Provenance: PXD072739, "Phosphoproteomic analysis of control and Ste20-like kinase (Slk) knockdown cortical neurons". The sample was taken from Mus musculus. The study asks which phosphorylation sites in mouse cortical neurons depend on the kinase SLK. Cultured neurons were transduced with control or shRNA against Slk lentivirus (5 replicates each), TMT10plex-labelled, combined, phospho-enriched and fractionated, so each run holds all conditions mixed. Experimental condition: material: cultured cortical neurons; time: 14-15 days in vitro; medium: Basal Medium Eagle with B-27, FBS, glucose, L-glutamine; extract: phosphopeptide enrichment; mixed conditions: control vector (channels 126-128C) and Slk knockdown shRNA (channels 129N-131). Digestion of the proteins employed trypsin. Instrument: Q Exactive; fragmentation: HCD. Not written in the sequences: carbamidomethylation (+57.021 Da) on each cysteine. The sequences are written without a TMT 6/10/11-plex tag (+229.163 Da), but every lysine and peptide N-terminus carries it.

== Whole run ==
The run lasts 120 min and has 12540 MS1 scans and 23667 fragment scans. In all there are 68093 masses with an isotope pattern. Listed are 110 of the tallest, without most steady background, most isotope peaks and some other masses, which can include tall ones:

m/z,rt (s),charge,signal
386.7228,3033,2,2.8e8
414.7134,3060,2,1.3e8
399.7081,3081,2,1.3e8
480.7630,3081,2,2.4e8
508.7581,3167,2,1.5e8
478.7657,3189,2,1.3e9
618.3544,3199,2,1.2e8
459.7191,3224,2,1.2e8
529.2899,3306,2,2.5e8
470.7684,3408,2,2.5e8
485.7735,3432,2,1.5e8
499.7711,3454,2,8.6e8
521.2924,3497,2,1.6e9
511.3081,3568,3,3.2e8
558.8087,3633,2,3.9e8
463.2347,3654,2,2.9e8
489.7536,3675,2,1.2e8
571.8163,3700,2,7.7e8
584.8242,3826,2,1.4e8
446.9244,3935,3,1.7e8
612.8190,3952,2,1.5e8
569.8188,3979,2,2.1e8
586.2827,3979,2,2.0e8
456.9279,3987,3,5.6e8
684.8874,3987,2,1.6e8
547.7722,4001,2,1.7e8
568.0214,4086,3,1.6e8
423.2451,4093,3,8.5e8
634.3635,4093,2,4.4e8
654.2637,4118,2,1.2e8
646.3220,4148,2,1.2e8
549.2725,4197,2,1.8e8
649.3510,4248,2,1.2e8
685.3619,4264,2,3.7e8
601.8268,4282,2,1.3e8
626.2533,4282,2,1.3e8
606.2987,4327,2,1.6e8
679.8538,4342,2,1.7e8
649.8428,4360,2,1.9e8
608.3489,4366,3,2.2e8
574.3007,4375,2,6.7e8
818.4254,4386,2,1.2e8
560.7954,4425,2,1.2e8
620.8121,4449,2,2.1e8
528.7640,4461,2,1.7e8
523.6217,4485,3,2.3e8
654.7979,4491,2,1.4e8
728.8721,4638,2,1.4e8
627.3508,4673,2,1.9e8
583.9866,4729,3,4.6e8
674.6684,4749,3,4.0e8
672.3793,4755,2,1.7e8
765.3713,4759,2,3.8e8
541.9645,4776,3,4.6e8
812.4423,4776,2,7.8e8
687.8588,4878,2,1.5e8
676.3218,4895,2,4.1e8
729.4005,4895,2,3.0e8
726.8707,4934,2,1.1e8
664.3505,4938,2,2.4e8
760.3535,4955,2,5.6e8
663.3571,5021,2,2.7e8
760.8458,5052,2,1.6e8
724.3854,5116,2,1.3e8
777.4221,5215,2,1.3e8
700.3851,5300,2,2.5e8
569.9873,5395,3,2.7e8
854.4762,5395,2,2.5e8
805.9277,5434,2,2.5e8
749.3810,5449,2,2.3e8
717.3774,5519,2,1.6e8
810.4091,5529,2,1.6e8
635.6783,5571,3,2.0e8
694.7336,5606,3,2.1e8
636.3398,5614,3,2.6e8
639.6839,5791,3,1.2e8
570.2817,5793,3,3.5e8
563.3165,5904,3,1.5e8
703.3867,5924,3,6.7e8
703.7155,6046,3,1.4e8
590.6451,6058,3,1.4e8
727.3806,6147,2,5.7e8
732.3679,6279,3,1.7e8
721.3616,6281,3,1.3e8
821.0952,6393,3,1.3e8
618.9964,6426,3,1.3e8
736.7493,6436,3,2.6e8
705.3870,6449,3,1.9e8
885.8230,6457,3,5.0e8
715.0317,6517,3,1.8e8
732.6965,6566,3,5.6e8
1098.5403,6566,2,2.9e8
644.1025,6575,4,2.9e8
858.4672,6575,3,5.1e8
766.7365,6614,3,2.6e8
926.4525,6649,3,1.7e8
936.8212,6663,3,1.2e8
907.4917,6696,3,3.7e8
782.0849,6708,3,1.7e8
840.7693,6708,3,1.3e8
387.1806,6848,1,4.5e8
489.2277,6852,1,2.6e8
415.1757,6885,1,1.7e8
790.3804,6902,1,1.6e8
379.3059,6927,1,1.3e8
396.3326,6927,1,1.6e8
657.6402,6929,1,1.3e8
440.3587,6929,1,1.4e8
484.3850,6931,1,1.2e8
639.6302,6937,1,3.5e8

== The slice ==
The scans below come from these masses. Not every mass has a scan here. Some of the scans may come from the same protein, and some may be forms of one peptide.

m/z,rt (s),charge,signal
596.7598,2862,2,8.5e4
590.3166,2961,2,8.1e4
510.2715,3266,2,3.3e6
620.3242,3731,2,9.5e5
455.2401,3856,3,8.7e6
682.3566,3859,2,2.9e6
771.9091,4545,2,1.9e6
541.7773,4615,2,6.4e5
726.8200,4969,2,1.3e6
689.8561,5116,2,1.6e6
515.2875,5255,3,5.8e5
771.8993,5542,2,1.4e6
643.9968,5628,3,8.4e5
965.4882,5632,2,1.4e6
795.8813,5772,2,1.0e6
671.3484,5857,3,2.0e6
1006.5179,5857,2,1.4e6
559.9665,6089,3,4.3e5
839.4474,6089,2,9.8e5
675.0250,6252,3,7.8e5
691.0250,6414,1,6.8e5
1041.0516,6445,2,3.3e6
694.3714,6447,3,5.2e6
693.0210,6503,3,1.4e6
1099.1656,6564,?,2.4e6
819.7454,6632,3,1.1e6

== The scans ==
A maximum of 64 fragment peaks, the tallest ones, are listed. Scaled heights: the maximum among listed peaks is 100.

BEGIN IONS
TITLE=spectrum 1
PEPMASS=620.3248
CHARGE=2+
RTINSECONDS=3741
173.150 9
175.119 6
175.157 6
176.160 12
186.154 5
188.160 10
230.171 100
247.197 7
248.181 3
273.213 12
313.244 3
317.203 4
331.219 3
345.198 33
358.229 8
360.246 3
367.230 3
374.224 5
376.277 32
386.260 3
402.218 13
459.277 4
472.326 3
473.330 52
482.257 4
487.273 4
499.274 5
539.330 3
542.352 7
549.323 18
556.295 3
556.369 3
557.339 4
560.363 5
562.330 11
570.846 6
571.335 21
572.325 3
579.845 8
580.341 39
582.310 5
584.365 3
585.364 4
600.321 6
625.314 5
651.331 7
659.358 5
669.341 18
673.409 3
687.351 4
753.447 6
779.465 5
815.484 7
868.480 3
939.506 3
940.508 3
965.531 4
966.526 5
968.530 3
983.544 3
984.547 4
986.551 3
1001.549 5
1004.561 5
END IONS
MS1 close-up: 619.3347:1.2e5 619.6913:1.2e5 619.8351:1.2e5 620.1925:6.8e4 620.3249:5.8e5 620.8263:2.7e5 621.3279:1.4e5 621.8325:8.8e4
Peak identities:
230.17  tag ion
317.20  a1
345.20  b1
374.22  a2
376.28  y1
402.22  b2
473.33  y2
499.27  b3
542.35  y3-H3PO4
571.34  parent-H3PO4^2
572.33  a4
582.31  b4-H2O
600.32  b4
669.34  b5-H3PO4
Likeliest peptide: DGPTS(ph)PK
Conf.: 90%
Other possibilities: DGPT(ph)SPK, 10%
From: PH-interacting protein (Phip, Q8VDD9)

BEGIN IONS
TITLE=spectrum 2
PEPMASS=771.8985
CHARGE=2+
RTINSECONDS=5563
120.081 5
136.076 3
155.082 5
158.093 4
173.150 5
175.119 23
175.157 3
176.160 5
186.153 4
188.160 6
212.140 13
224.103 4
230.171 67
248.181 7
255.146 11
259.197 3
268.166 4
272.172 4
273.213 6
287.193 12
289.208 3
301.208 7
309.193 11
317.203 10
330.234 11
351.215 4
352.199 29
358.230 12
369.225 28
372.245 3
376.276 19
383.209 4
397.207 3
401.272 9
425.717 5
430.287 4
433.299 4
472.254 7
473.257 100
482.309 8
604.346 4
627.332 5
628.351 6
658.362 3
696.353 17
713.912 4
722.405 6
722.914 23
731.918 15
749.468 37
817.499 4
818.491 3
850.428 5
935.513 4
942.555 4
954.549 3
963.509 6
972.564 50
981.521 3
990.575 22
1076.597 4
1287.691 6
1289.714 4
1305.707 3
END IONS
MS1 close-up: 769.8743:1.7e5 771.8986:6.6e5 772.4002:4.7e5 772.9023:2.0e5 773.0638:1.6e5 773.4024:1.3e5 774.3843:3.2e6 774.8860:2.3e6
Peak identities:
155.08  int. PG
158.09  y1-NH3
175.12  y1
230.17  tag ion
255.15  y2-NH3
259.20  a1
268.17  int. PGL
272.17  y2
287.19  b1
330.23  a2
351.22  y3-H2O
352.20  y3-NH3
358.23  b2
369.23  y3
473.26  b3
482.31  y4
627.33  b5
696.35  b6-H3PO4
722.91  parent-H3PO4^2
749.47  y7
818.49  y8-H3PO4
850.43  b8-H3PO4
963.51  b9-H3PO4
972.56  y10-H3PO4
1076.60  b10-H3PO4
Likeliest peptide: GADPGS(ph)PGLLPPR
Conf.: 99%
Other possibilities: none close
From: F-box/LRR-repeat protein 19 (Fbxl19, Q6PB97)

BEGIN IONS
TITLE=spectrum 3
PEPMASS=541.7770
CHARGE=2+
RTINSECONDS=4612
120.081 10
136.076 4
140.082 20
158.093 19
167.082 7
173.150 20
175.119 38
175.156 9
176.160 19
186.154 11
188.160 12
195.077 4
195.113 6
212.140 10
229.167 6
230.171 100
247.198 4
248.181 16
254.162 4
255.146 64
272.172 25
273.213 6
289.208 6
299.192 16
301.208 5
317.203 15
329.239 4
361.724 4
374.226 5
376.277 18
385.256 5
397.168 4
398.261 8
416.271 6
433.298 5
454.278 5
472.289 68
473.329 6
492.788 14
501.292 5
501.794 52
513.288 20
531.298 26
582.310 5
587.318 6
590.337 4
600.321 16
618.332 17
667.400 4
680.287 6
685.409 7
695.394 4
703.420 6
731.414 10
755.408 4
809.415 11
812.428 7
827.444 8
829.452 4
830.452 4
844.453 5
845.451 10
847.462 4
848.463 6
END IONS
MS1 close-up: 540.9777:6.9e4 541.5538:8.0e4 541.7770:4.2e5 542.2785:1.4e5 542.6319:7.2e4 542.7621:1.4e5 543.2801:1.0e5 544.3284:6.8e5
Peak identities:
158.09  y1-NH3
175.12  y1
230.17  tag ion
254.16  y2-H2O
255.15  y2-NH3
272.17  y2
385.26  y3
397.17  b1
398.26  b2-H3PO4
454.28  y4-H2O
472.29  y4
492.79  parent-H3PO4^2
513.29  b3-H3PO4
587.32  y5
600.32  b4-H3PO4
680.29  b4-H2O
Likeliest peptide: S(ph)VDSLPR
Conf.: 95%
Other possibilities: none close
From: Calmodulin-regulated spectrin-associated protein 2 (Camsap2, Q8C1B1)

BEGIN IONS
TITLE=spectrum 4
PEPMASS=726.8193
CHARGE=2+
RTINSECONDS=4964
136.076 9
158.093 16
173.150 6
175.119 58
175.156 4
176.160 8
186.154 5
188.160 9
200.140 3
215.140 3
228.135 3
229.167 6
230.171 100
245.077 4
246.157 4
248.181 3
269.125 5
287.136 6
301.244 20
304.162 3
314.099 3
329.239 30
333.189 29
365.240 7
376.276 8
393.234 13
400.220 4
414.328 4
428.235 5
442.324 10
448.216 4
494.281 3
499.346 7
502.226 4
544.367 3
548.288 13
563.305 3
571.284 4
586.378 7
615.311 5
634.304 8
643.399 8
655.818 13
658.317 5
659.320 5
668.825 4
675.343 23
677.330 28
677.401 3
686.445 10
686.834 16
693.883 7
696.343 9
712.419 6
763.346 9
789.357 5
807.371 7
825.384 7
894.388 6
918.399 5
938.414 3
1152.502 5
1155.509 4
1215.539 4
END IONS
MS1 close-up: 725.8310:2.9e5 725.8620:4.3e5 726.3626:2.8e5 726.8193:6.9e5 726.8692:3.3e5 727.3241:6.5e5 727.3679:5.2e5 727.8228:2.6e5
Peak identities:
136.08  Y immonium
158.09  y1-NH3
175.12  y1
230.17  tag ion
287.14  y2-NH3
304.16  y2
365.24  a1
393.23  b1
400.22  y3-NH3
494.28  b2
548.29  y4
563.31  b3-H3PO4
659.32  y5-H2O
677.33  y5
807.37  b5-H3PO4
938.41  b6-H3PO4
Likeliest peptide: YTS(ph)DEMLER
Conf.: 98%
Other possibilities: none close
From: Actin-binding LIM protein 3 (Ablim3, Q69ZX8)

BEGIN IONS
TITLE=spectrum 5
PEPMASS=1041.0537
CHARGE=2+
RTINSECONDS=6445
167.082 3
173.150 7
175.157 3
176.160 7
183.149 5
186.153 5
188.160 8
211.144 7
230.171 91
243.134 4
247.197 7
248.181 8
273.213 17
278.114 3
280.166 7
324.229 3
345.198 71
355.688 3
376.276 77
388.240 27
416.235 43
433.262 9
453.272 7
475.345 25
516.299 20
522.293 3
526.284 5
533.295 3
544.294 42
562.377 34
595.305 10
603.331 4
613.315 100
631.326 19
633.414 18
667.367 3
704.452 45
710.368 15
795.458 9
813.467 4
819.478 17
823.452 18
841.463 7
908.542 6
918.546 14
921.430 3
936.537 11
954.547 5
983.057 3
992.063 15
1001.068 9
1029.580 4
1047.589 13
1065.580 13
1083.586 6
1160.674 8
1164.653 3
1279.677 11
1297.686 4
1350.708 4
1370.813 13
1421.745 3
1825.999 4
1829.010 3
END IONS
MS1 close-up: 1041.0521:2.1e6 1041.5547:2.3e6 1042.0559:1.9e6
Peak identities:
183.15  int. PL-CO
211.14  int. PL
230.17  tag ion
243.13  int. LE
324.23  int. PLL
345.20  b1
376.28  y1
388.24  a2
416.24  b2
453.27  int. PLLE
475.35  y2
516.30  a3
526.28  b3-H2O
544.29  b3
562.38  y3
613.32  b4-H3PO4
633.41  y4
667.37  int. PLLEVD
704.45  y5
710.37  b5-H3PO4
819.48  y6
823.45  b6-H3PO4
918.55  y7
921.43  b6
936.54  b7-H3PO4
992.06  parent-H3PO4^2
1029.58  y8-H2O
1047.59  y8
1065.58  b8-H3PO4
1160.67  y9
1164.65  b9-H3PO4
1279.68  b10-H3PO4
1350.71  b11-H3PO4
1370.81  y11
1421.75  b12-H3PO4
Likeliest peptide: DAQS(ph)PLLEVDAASVK
Conf.: 99%
Other possibilities: none close
From: Protein TASOR (Tasor, Q69ZR9)

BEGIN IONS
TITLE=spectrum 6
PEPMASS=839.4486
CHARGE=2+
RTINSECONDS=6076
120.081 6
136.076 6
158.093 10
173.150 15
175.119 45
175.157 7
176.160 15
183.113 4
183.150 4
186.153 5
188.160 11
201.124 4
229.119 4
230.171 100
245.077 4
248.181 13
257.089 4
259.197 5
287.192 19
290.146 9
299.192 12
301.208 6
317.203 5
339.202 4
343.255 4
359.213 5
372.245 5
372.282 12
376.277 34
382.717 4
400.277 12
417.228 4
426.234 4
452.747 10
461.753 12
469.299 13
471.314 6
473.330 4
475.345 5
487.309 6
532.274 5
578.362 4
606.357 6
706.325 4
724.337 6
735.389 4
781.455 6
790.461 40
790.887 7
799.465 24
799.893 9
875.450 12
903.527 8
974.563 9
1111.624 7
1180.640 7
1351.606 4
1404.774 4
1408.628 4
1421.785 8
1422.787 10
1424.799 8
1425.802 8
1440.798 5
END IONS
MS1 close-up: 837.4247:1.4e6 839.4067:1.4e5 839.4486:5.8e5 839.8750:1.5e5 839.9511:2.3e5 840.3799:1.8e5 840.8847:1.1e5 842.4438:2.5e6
Peak identities:
158.09  y1-NH3
175.12  y1
230.17  tag ion
259.20  a1
287.19  b1
372.28  a2
400.28  b2
426.23  b7-H3PO4^2
461.75  b8-H3PO4^2
469.30  b3-H3PO4
606.36  b4-H3PO4
790.46  parent-H3PO4^2
799.47  y8-NH3
903.53  y9
974.56  y10
1111.62  y11
1180.64  y12-H3PO4
Likeliest peptide: GIS(ph)HASSAIVSLAR
Conf.: 99%
Other possibilities: none close
From: OTU domain-containing protein 7A (Otud7a, Q8R554)

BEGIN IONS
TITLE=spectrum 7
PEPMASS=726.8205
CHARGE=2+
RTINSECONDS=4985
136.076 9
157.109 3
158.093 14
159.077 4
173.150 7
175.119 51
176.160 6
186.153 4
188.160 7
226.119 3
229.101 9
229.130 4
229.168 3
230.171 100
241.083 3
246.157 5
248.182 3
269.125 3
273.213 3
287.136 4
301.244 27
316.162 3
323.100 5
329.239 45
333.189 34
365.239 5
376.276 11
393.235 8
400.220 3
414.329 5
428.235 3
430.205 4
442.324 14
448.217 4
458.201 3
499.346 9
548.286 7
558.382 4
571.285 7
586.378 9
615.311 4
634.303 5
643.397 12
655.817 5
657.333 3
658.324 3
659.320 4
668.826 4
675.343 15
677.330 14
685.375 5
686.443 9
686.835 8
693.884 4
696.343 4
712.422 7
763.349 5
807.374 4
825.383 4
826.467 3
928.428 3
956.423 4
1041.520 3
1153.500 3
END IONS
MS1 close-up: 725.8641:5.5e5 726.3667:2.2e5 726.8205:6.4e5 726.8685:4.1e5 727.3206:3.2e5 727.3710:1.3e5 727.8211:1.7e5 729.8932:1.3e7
The same precursor as scan 4 and at about the same time. Shared peaks include scan 4's b1, y1, y4 and y5.
Peak identities:
136.08  Y immonium
157.11  y1-H2O
158.09  y1-NH3
175.12  y1
230.17  tag ion
287.14  y2-NH3
365.24  a1
393.24  b1
400.22  y3-NH3
548.29  y4
659.32  y5-H2O
677.33  y5
807.37  b5-H3PO4
Likeliest peptide: YTS(ph)DEMLER
Conf.: 70%
Other possibilities: YT(ph)SDEMLER, 30%
From: Actin-binding LIM protein 3 (Ablim3, Q69ZX8)

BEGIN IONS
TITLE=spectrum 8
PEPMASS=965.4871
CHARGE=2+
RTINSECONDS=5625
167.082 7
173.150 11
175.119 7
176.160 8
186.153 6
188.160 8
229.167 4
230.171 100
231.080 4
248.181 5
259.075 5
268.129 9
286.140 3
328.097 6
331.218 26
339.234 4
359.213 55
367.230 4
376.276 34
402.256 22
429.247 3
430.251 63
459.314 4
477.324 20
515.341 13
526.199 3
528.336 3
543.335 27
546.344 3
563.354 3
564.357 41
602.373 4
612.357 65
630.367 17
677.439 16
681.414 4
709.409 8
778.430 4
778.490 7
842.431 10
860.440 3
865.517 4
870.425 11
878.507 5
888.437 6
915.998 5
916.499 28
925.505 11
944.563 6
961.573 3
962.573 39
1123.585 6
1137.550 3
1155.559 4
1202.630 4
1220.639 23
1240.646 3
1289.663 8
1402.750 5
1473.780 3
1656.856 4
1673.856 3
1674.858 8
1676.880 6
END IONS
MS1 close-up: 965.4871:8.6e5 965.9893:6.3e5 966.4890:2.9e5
Peak identities:
230.17  tag ion
268.13  int. PST-H2O
286.14  int. PST
331.22  a1
359.21  b1
376.28  y1
402.26  a2
430.25  b2
459.31  y2-H2O
477.32  y2
515.34  a3
543.34  b3
546.34  y3-H2O
564.36  y3
612.36  b4-H3PO4
677.44  y4
709.41  b5-H3PO4
778.49  y5
865.52  y6
944.56  y7-H2O
962.57  y7
1202.63  y9-NH3
Likeliest peptide: EALS(ph)PCPSTISTK via the M+1 peak
Conf.: 90%
Other possibilities: none close
From: Calmodulin-regulated spectrin-associated protein 2 (Camsap2, Q8C1B1)

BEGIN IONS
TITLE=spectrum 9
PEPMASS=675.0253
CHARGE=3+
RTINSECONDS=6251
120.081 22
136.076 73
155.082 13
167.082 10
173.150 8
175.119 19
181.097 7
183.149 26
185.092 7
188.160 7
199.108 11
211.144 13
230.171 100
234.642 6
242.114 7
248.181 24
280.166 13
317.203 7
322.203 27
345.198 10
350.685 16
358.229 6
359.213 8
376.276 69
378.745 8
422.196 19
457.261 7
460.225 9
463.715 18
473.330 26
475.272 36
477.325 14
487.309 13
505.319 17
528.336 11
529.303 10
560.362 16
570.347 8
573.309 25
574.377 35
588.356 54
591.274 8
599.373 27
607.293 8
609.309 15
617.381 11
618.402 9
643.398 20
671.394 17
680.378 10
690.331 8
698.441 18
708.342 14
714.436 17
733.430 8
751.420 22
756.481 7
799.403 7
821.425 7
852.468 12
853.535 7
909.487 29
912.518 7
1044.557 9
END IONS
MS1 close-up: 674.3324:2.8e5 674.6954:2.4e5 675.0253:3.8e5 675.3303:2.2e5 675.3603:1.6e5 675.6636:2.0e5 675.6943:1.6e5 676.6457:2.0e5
Peak identities:
136.08  Y immonium
230.17  tag ion
322.20  y4-H3PO4^2
376.28  y1
378.75  y5-H3PO4^2
457.26  b3-H2O
475.27  b3
477.33  y2
560.36  a4
570.35  b4-H2O
574.38  y3
588.36  b4
643.40  y4-H3PO4
751.42  b5
756.48  y5-H3PO4
852.47  b6
853.54  y6-H3PO4
909.49  b7
Likeliest peptide: GSTIYTGYPLS(ph)PTK
Conf.: 99%
Other possibilities: none close
From: Homeodomain-interacting protein kinase 1 (Hipk1, O88904)

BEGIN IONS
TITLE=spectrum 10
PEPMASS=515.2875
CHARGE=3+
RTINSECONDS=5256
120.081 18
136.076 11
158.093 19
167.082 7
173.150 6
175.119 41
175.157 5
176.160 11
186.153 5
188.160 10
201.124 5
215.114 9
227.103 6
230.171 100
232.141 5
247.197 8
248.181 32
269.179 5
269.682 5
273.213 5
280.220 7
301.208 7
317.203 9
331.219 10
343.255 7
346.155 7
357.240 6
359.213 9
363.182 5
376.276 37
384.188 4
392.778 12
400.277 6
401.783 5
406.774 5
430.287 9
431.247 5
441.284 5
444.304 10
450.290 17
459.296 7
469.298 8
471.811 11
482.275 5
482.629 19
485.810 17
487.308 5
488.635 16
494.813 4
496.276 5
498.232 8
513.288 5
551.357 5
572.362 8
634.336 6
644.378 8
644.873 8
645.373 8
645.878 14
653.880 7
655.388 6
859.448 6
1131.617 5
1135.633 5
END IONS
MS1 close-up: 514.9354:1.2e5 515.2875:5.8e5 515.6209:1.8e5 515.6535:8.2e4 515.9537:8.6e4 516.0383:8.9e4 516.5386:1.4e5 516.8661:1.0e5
Peak identities:
158.09  y1-NH3
175.12  y1
215.11  y2-NH3
230.17  tag ion
232.14  y2
346.16  y3-NH3
357.24  b3-H3PO4^2
363.18  y3
406.77  b4-H3PO4^2
450.29  b5-H3PO4^2
482.63  parent-H3PO4^3
485.81  b6-H3PO4^2
634.34  y6
859.45  y9-H3PO4
Likeliest peptide: KGS(ph)VSALMGR
Conf.: 99%
Other possibilities: none close
From: Cullin-4A (Cul4a, Q3TCH7)

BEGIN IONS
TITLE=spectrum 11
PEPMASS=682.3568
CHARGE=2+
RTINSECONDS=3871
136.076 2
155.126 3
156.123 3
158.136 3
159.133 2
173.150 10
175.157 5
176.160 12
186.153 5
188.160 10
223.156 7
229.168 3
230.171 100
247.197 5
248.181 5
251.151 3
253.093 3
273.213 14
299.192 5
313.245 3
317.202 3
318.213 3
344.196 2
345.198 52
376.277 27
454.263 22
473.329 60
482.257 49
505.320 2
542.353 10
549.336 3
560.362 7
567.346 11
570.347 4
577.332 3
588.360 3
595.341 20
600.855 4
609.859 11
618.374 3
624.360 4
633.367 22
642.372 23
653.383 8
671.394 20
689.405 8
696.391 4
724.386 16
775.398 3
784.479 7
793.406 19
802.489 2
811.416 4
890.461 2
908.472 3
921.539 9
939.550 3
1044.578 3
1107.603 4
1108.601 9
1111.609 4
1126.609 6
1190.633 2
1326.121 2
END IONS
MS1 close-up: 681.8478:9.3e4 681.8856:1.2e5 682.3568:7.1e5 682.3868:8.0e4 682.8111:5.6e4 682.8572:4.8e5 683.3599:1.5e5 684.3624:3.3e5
Peak identities:
223.16  int. HI-CO
230.17  tag ion
251.15  int. HI
317.20  a1
345.20  b1
376.28  y1
454.26  a2
473.33  y2
482.26  b2
542.35  y3-H3PO4
567.35  a3
577.33  b3-H2O
595.34  b3
633.37  parent-H3PO4^2
671.39  y4-H3PO4
696.39  a4
724.39  b4
784.48  y5-H3PO4
793.41  b5-H3PO4
890.46  b6-H3PO4
921.54  y6-H3PO4
Likeliest peptide: DHIES(ph)PK
Conf.: 99%
Other possibilities: none close
From: Calmodulin-regulated spectrin-associated protein 2 (Camsap2, Q8C1B1)

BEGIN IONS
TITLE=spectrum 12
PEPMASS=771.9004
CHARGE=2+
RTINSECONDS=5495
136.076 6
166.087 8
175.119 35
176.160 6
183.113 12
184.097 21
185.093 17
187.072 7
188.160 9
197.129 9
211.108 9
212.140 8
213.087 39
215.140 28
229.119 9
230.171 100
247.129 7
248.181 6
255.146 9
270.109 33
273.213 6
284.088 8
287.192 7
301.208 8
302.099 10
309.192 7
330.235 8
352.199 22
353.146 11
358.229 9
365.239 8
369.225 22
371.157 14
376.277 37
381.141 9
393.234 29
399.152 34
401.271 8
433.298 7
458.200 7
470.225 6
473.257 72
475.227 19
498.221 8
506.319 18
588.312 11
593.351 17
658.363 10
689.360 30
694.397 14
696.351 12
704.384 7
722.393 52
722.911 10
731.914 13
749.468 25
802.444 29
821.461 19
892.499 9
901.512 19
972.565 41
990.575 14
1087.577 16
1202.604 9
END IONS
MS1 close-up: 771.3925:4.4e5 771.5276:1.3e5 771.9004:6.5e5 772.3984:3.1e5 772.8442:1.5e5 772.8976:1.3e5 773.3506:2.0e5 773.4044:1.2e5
Same precursor as scan 2. The peaks in common include scan 2's b1, b2, b3, y1, y3 and y7.
Peak identities:
175.12  y1
230.17  tag ion
255.15  y2-NH3
270.11  int. DPG
287.19  b1
330.24  a2
352.20  y3-NH3
358.23  b2
369.23  y3
473.26  b3
696.35  b6-H3PO4
722.91  parent-H3PO4^2
749.47  y7
972.57  y10-H3PO4
Likeliest peptide: GADPGS(ph)PGLLPPR
Conf.: 99%
Other possibilities: none close
From: F-box/LRR-repeat protein 19 (Fbxl19, Q6PB97)

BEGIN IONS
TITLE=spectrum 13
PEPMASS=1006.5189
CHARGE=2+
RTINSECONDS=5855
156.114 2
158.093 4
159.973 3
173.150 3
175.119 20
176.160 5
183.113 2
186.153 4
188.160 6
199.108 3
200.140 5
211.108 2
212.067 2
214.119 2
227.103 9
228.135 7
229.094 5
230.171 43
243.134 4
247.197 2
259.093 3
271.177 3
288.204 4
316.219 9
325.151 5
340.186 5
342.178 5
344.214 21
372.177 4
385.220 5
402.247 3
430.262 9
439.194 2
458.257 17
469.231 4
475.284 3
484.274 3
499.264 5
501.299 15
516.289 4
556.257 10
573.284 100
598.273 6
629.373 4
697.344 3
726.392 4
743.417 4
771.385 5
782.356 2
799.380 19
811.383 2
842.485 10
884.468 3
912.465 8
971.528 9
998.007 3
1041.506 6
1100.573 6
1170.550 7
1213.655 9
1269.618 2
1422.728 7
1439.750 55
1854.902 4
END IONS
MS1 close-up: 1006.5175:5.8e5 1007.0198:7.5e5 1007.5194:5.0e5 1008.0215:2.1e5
Peak identities:
158.09  y1-NH3
175.12  y1
199.11  int. PE-CO
200.14  int. NL-CO
214.12  int. VN
227.10  int. PE
228.14  int. NL
229.09  int. NN
230.17  tag ion
243.13  int. EL
259.09  int. EE
271.18  y2-NH3
288.20  y2
316.22  a1
340.19  int. PEL
342.18  int. NLN
344.21  b1
372.18  int. ELE
385.22  y3-NH3
402.25  y3
430.26  a2
458.26  b2
469.23  int. PELE
499.26  y4-NH3
516.29  y4
556.26  b3-NH3
573.28  b3
598.27  int. PELEE
629.37  y5
697.34  int. PELEEV
726.39  y6-NH3
743.42  y6
771.39  a5
782.36  b5-NH3
799.38  b5
842.49  y7
884.47  a6
912.47  b6
971.53  y8
998.01  parent-NH3^2
1041.51  b7
1100.57  y9
1170.55  b8
1213.66  y10
1269.62  b9
1422.73  y12-NH3
1439.75  y12
Likeliest peptide: NNDPELEEVNLNNIR
Conf.: 99%
Other possibilities: none close
From: Tropomodulin-1 (Tmod1, P49813)

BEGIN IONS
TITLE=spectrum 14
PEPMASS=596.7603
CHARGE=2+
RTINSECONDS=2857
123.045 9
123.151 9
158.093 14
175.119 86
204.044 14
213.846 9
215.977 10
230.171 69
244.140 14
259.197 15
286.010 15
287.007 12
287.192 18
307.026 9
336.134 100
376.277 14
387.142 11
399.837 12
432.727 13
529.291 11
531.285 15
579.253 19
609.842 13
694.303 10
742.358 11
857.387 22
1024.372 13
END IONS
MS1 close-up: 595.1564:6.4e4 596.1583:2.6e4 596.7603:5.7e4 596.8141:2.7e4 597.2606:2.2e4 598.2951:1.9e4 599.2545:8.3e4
Peak identities: none
Likeliest peptide: unidentified

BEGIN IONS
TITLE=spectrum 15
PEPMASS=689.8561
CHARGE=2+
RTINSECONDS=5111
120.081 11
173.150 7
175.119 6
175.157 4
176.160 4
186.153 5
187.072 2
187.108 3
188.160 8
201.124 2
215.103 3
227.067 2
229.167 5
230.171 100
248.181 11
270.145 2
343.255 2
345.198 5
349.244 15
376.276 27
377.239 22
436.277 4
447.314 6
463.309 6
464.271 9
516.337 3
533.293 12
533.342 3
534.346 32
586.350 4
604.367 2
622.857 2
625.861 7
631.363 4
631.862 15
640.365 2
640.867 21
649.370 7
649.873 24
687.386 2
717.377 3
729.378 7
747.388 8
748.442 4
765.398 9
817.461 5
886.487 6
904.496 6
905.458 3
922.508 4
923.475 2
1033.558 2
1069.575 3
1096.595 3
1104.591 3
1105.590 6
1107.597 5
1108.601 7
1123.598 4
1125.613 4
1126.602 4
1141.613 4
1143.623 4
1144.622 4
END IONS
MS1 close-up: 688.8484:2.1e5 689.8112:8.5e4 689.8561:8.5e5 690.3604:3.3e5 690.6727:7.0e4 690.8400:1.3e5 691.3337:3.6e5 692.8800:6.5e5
Peak identities:
120.08  F immonium
230.17  tag ion
349.24  a1
376.28  y1
377.24  b1
436.28  a2
447.31  y2
464.27  b2
516.34  y3-H2O
533.29  b3-H3PO4
534.35  y3
631.36  y4-H2O
640.87  parent-H3PO4^2
649.37  y4
747.39  b5-H3PO4
748.44  y5
817.46  y6-H3PO4
904.50  y7-H3PO4
905.46  b7-H3PO4
Likeliest peptide: FSS(ph)VDSAK
Conf.: 99%
Other possibilities: none close
From: E3 ubiquitin-protein ligase HECW1 (Hecw1, Q8K4P8)

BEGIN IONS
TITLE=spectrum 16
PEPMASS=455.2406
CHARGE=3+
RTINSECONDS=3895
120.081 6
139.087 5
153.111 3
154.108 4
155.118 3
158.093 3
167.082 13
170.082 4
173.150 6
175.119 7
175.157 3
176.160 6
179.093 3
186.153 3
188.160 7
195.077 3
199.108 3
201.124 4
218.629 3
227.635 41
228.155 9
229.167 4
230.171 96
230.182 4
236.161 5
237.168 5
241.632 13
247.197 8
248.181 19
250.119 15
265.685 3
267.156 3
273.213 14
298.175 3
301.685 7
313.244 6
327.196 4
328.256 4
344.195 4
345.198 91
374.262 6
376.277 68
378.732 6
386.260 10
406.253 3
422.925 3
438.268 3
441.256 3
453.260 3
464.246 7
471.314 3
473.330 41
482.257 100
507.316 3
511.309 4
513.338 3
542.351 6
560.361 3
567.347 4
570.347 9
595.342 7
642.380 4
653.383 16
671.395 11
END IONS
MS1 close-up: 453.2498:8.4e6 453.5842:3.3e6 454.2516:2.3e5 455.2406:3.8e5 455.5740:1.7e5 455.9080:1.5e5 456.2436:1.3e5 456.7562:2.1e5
The same neutral mass as scan 11, at another charge and at about the same time. The peaks in common include scan 11's b1, b2, b3, y1 and y2.
Peak identities:
230.17  tag ion
237.17  y2^2
241.63  b2^2
298.18  b3^2
345.20  b1
376.28  y1
464.25  b2-H2O
473.33  y2
482.26  b2
542.35  y3-H3PO4
567.35  a3
595.34  b3
671.40  y4-H3PO4
Likeliest peptide: DHIES(ph)PK
Conf.: 98%
Other possibilities: none close
From: Calmodulin-regulated spectrin-associated protein 2 (Camsap2, Q8C1B1)

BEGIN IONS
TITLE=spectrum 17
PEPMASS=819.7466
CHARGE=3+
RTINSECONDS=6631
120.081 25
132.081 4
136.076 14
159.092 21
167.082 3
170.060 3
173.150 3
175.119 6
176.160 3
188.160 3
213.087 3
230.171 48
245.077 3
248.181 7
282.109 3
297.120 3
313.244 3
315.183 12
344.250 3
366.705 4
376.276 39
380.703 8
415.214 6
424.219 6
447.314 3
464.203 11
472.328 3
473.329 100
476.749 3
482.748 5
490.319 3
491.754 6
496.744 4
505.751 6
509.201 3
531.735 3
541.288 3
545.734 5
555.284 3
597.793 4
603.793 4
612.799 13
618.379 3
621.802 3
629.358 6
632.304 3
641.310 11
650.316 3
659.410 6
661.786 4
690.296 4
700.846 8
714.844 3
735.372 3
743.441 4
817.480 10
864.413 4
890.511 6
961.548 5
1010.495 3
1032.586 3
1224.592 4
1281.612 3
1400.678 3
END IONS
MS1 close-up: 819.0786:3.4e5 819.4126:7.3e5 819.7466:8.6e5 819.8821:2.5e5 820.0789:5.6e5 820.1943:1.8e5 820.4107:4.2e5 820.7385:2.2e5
Peak identities:
120.08  F immonium
136.08  Y immonium
159.09  W immonium
230.17  tag ion
315.18  b4-H3PO4^2
376.28  y1
380.70  b5-H3PO4^2
424.22  b6-H3PO4^2
464.20  b6-H2O^2
473.33  y2
505.75  b7-H3PO4^2
545.73  b7-H2O^2
555.28  b8-H3PO4^2
612.80  b9-H3PO4^2
629.36  b4-H3PO4
641.31  b10-H3PO4^2
659.41  y3
661.79  b9^2
690.30  b10^2
714.84  b11-H3PO4^2
817.48  y5
1010.50  b7-H3PO4
1224.59  b9-H3PO4
1281.61  b10-H3PO4
Likeliest peptide: RSSS(ph)MSYVDGFIGTWPK via the M+1 peak
Conf.: 65%
Other possibilities: RSS(ph)SMSYVDGFIGTWPK via the M+1 peak, 20%; RS(ph)SSMSYVDGFIGTWPK via the M+1 peak, 15%
From: Calmodulin-regulated spectrin-associated protein 2 (Camsap2, Q8C1B1)

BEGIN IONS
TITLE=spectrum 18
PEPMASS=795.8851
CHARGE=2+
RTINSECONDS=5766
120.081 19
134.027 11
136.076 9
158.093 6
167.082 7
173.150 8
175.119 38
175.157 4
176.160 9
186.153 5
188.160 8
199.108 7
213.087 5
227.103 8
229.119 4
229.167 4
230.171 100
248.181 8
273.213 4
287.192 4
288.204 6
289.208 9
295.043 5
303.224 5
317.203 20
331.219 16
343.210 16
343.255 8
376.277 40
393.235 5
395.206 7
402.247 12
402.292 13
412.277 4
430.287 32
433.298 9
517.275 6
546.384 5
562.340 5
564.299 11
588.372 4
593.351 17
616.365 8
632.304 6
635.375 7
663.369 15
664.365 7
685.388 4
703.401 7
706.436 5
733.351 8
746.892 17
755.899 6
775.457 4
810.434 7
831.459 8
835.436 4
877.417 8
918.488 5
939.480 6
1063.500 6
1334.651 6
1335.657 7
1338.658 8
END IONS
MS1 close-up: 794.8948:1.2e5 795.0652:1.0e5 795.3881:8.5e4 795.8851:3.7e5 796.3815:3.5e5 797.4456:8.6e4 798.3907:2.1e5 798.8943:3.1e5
Peak identities:
136.08  Y immonium
158.09  y1-NH3
175.12  y1
230.17  tag ion
289.21  a1
317.20  b1
343.21  y3
402.29  a2
412.28  b2-H2O
430.29  b2
588.37  a3
616.37  b3
685.39  b4-H2O
703.40  b4
746.89  parent-H3PO4^2
831.46  b5
877.42  y8-H3PO4
918.49  b6
1063.50  y9-H3PO4
Likeliest peptide: SLWSQSYS(ph)PAR
Conf.: 95%
Other possibilities: none close
From: OTU domain-containing protein 7A (Otud7a, Q8R554)

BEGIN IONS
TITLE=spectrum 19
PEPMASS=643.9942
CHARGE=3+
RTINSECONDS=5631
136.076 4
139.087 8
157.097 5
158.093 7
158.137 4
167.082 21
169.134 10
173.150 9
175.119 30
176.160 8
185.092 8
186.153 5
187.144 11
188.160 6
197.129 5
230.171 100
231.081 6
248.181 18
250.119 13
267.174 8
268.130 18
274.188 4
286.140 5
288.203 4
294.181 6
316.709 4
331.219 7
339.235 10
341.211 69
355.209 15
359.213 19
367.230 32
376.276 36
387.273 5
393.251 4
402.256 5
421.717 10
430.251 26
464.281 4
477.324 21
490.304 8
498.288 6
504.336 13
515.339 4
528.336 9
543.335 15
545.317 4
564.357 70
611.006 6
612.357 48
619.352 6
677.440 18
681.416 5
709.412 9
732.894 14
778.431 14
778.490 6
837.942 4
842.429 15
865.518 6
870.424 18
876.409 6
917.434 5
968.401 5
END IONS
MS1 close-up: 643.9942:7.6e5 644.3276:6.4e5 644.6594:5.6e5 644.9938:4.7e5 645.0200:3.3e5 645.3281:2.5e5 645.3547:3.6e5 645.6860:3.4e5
Peak identities:
230.17  tag ion
268.13  int. PST-H2O
286.14  int. PST
331.22  a1
359.21  b1
376.28  y1
402.26  a2
430.25  b2
477.32  y2
515.34  a3
543.34  b3
564.36  y3
611.01  parent-H3PO4^3
612.36  b4-H3PO4
677.44  y4
709.41  b5-H3PO4
778.49  y5
865.52  y6
Likeliest peptide: EALS(ph)PCPSTISTK via the M+1 peak
Conf.: 90%
Other possibilities: none close
From: Calmodulin-regulated spectrin-associated protein 2 (Camsap2, Q8C1B1)

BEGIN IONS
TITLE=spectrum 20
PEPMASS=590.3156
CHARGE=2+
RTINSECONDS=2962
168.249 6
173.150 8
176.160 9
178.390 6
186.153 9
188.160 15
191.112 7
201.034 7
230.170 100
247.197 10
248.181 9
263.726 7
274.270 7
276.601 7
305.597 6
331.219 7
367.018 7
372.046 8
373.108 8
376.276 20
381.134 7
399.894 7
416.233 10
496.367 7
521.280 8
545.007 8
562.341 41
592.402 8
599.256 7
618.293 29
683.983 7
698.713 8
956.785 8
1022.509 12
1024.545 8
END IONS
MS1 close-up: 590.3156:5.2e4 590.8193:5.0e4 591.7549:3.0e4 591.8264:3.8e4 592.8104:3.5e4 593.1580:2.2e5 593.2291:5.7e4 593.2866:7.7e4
Peak identities: none
Likeliest peptide: unidentified

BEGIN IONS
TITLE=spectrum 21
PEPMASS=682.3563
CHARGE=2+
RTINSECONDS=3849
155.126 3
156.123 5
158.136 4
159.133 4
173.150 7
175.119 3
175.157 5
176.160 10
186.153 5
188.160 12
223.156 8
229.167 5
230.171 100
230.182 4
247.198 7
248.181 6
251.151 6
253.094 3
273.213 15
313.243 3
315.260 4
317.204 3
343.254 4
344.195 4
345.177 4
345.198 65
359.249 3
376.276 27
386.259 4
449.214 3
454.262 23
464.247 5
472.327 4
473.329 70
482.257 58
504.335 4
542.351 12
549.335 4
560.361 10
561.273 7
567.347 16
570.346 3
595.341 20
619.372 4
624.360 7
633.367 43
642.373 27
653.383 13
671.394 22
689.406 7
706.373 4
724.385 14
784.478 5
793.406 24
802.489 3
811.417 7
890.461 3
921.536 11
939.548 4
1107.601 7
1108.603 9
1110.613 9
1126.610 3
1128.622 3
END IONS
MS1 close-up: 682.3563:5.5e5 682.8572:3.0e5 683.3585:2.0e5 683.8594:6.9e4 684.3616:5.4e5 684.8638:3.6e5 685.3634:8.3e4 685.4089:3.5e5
The same precursor as scan 11 and at about the same time. Shared peaks include scan 11's b1, b2, b3, b4, y1 and y2.
Peak identities:
223.16  int. HI-CO
230.17  tag ion
251.15  int. HI
317.20  a1
345.20  b1
359.25  y1-NH3
376.28  y1
454.26  a2
464.25  b2-H2O
473.33  y2
482.26  b2
542.35  y3-H3PO4
567.35  a3
595.34  b3
633.37  parent-H3PO4^2
671.39  y4-H3PO4
706.37  b4-H2O
724.39  b4
784.48  y5-H3PO4
793.41  b5-H3PO4
890.46  b6-H3PO4
921.54  y6-H3PO4
Likeliest peptide: DHIES(ph)PK
Conf.: 99%
Other possibilities: none close
From: Calmodulin-regulated spectrin-associated protein 2 (Camsap2, Q8C1B1)

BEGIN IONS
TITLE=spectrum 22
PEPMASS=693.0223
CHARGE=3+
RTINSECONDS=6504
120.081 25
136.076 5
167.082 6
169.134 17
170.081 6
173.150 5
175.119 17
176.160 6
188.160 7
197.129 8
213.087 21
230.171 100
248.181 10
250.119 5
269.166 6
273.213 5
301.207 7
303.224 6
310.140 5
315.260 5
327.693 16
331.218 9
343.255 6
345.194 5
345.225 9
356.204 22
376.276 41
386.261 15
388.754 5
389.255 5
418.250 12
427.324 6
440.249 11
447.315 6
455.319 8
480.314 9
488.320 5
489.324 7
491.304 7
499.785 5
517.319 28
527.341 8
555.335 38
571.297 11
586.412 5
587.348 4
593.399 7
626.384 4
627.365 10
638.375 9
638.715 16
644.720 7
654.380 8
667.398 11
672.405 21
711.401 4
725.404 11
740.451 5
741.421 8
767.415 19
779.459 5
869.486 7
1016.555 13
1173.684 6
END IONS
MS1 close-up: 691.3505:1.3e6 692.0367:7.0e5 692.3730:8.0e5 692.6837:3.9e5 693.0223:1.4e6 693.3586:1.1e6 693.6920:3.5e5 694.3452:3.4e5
Peak identities:
120.08  F immonium
230.17  tag ion
303.22  a1
327.69  b4^2
331.22  b1
356.20  b5^2
376.28  y1
418.25  b2
440.25  b7-H3PO4^2
489.32  a3
491.30  y2
517.32  b3
571.30  b9-H3PO4^2
626.38  a4
638.38  y3
654.38  b4
711.40  b5
725.40  y4
Likeliest peptide: TSVHGVS(ph)FDISFDK
Conf.: 99%
Other possibilities: none close
From: Calmodulin-regulated spectrin-associated protein 2 (Camsap2, Q8C1B1)

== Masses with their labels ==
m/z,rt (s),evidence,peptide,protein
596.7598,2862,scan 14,unknown,-
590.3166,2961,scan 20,unknown,-
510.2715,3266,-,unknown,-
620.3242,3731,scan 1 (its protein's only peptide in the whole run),DGPTS(ph)PK (site uncertain),Phip (rests on one peptide)
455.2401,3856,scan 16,DHIES(ph)PK,Camsap2
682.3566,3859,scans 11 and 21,DHIES(ph)PK,Camsap2
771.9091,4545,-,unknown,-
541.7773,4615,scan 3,S(ph)VDSLPR,Camsap2
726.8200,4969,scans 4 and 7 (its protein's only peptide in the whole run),YTS(ph)DEMLER,Ablim3 (rests on one peptide)
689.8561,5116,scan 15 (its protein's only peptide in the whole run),FSS(ph)VDSAK,Hecw1 (rests on one peptide)
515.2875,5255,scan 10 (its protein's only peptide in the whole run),KGS(ph)VSALMGR,Cul4a (rests on one peptide)
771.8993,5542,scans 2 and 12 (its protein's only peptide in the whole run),GADPGS(ph)PGLLPPR,Fbxl19 (rests on one peptide)
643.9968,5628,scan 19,EALS(ph)PCPSTISTK via the M+1 peak,Camsap2
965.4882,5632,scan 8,EALS(ph)PCPSTISTK via the M+1 peak,Camsap2
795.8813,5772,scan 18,SLWSQSYS(ph)PAR,Otud7a
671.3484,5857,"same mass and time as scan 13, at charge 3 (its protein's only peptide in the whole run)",NNDPELEEVNLNNIR,Tmod1 (rests on one peptide)
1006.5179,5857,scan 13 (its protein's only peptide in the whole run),NNDPELEEVNLNNIR,Tmod1 (rests on one peptide)
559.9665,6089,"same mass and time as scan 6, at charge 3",GIS(ph)HASSAIVSLAR,Otud7a
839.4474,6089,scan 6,GIS(ph)HASSAIVSLAR,Otud7a
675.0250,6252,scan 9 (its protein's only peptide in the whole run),GSTIYTGYPLS(ph)PTK,Hipk1 (rests on one peptide)
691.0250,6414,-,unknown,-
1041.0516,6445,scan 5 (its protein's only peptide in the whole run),DAQS(ph)PLLEVDAASVK,Tasor (rests on one peptide)
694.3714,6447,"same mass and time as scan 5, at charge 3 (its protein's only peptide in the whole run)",DAQS(ph)PLLEVDAASVK,Tasor (rests on one peptide)
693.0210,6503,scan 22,TSVHGVS(ph)FDISFDK,Camsap2
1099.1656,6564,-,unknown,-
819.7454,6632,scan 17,RSSS(ph)MSYVDGFIGTWPK via the M+1 peak (site uncertain),Camsap2

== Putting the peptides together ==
- Scans 3, 8, 11, 16, 17, 19, 21 and 22: 5 peptides of Calmodulin-regulated spectrin-associated protein 2 (Camsap2, Q8C1B1). These scans cover residues 388-404, 408-421, 644-656, 981-987 and 1244-1250 of its 1461 residues.
- Scans 6 and 18: 2 peptides of OTU domain-containing protein 7A (Otud7a, Q8R554). These scans cover residues 119-132 and 811-821 of its 926 residues.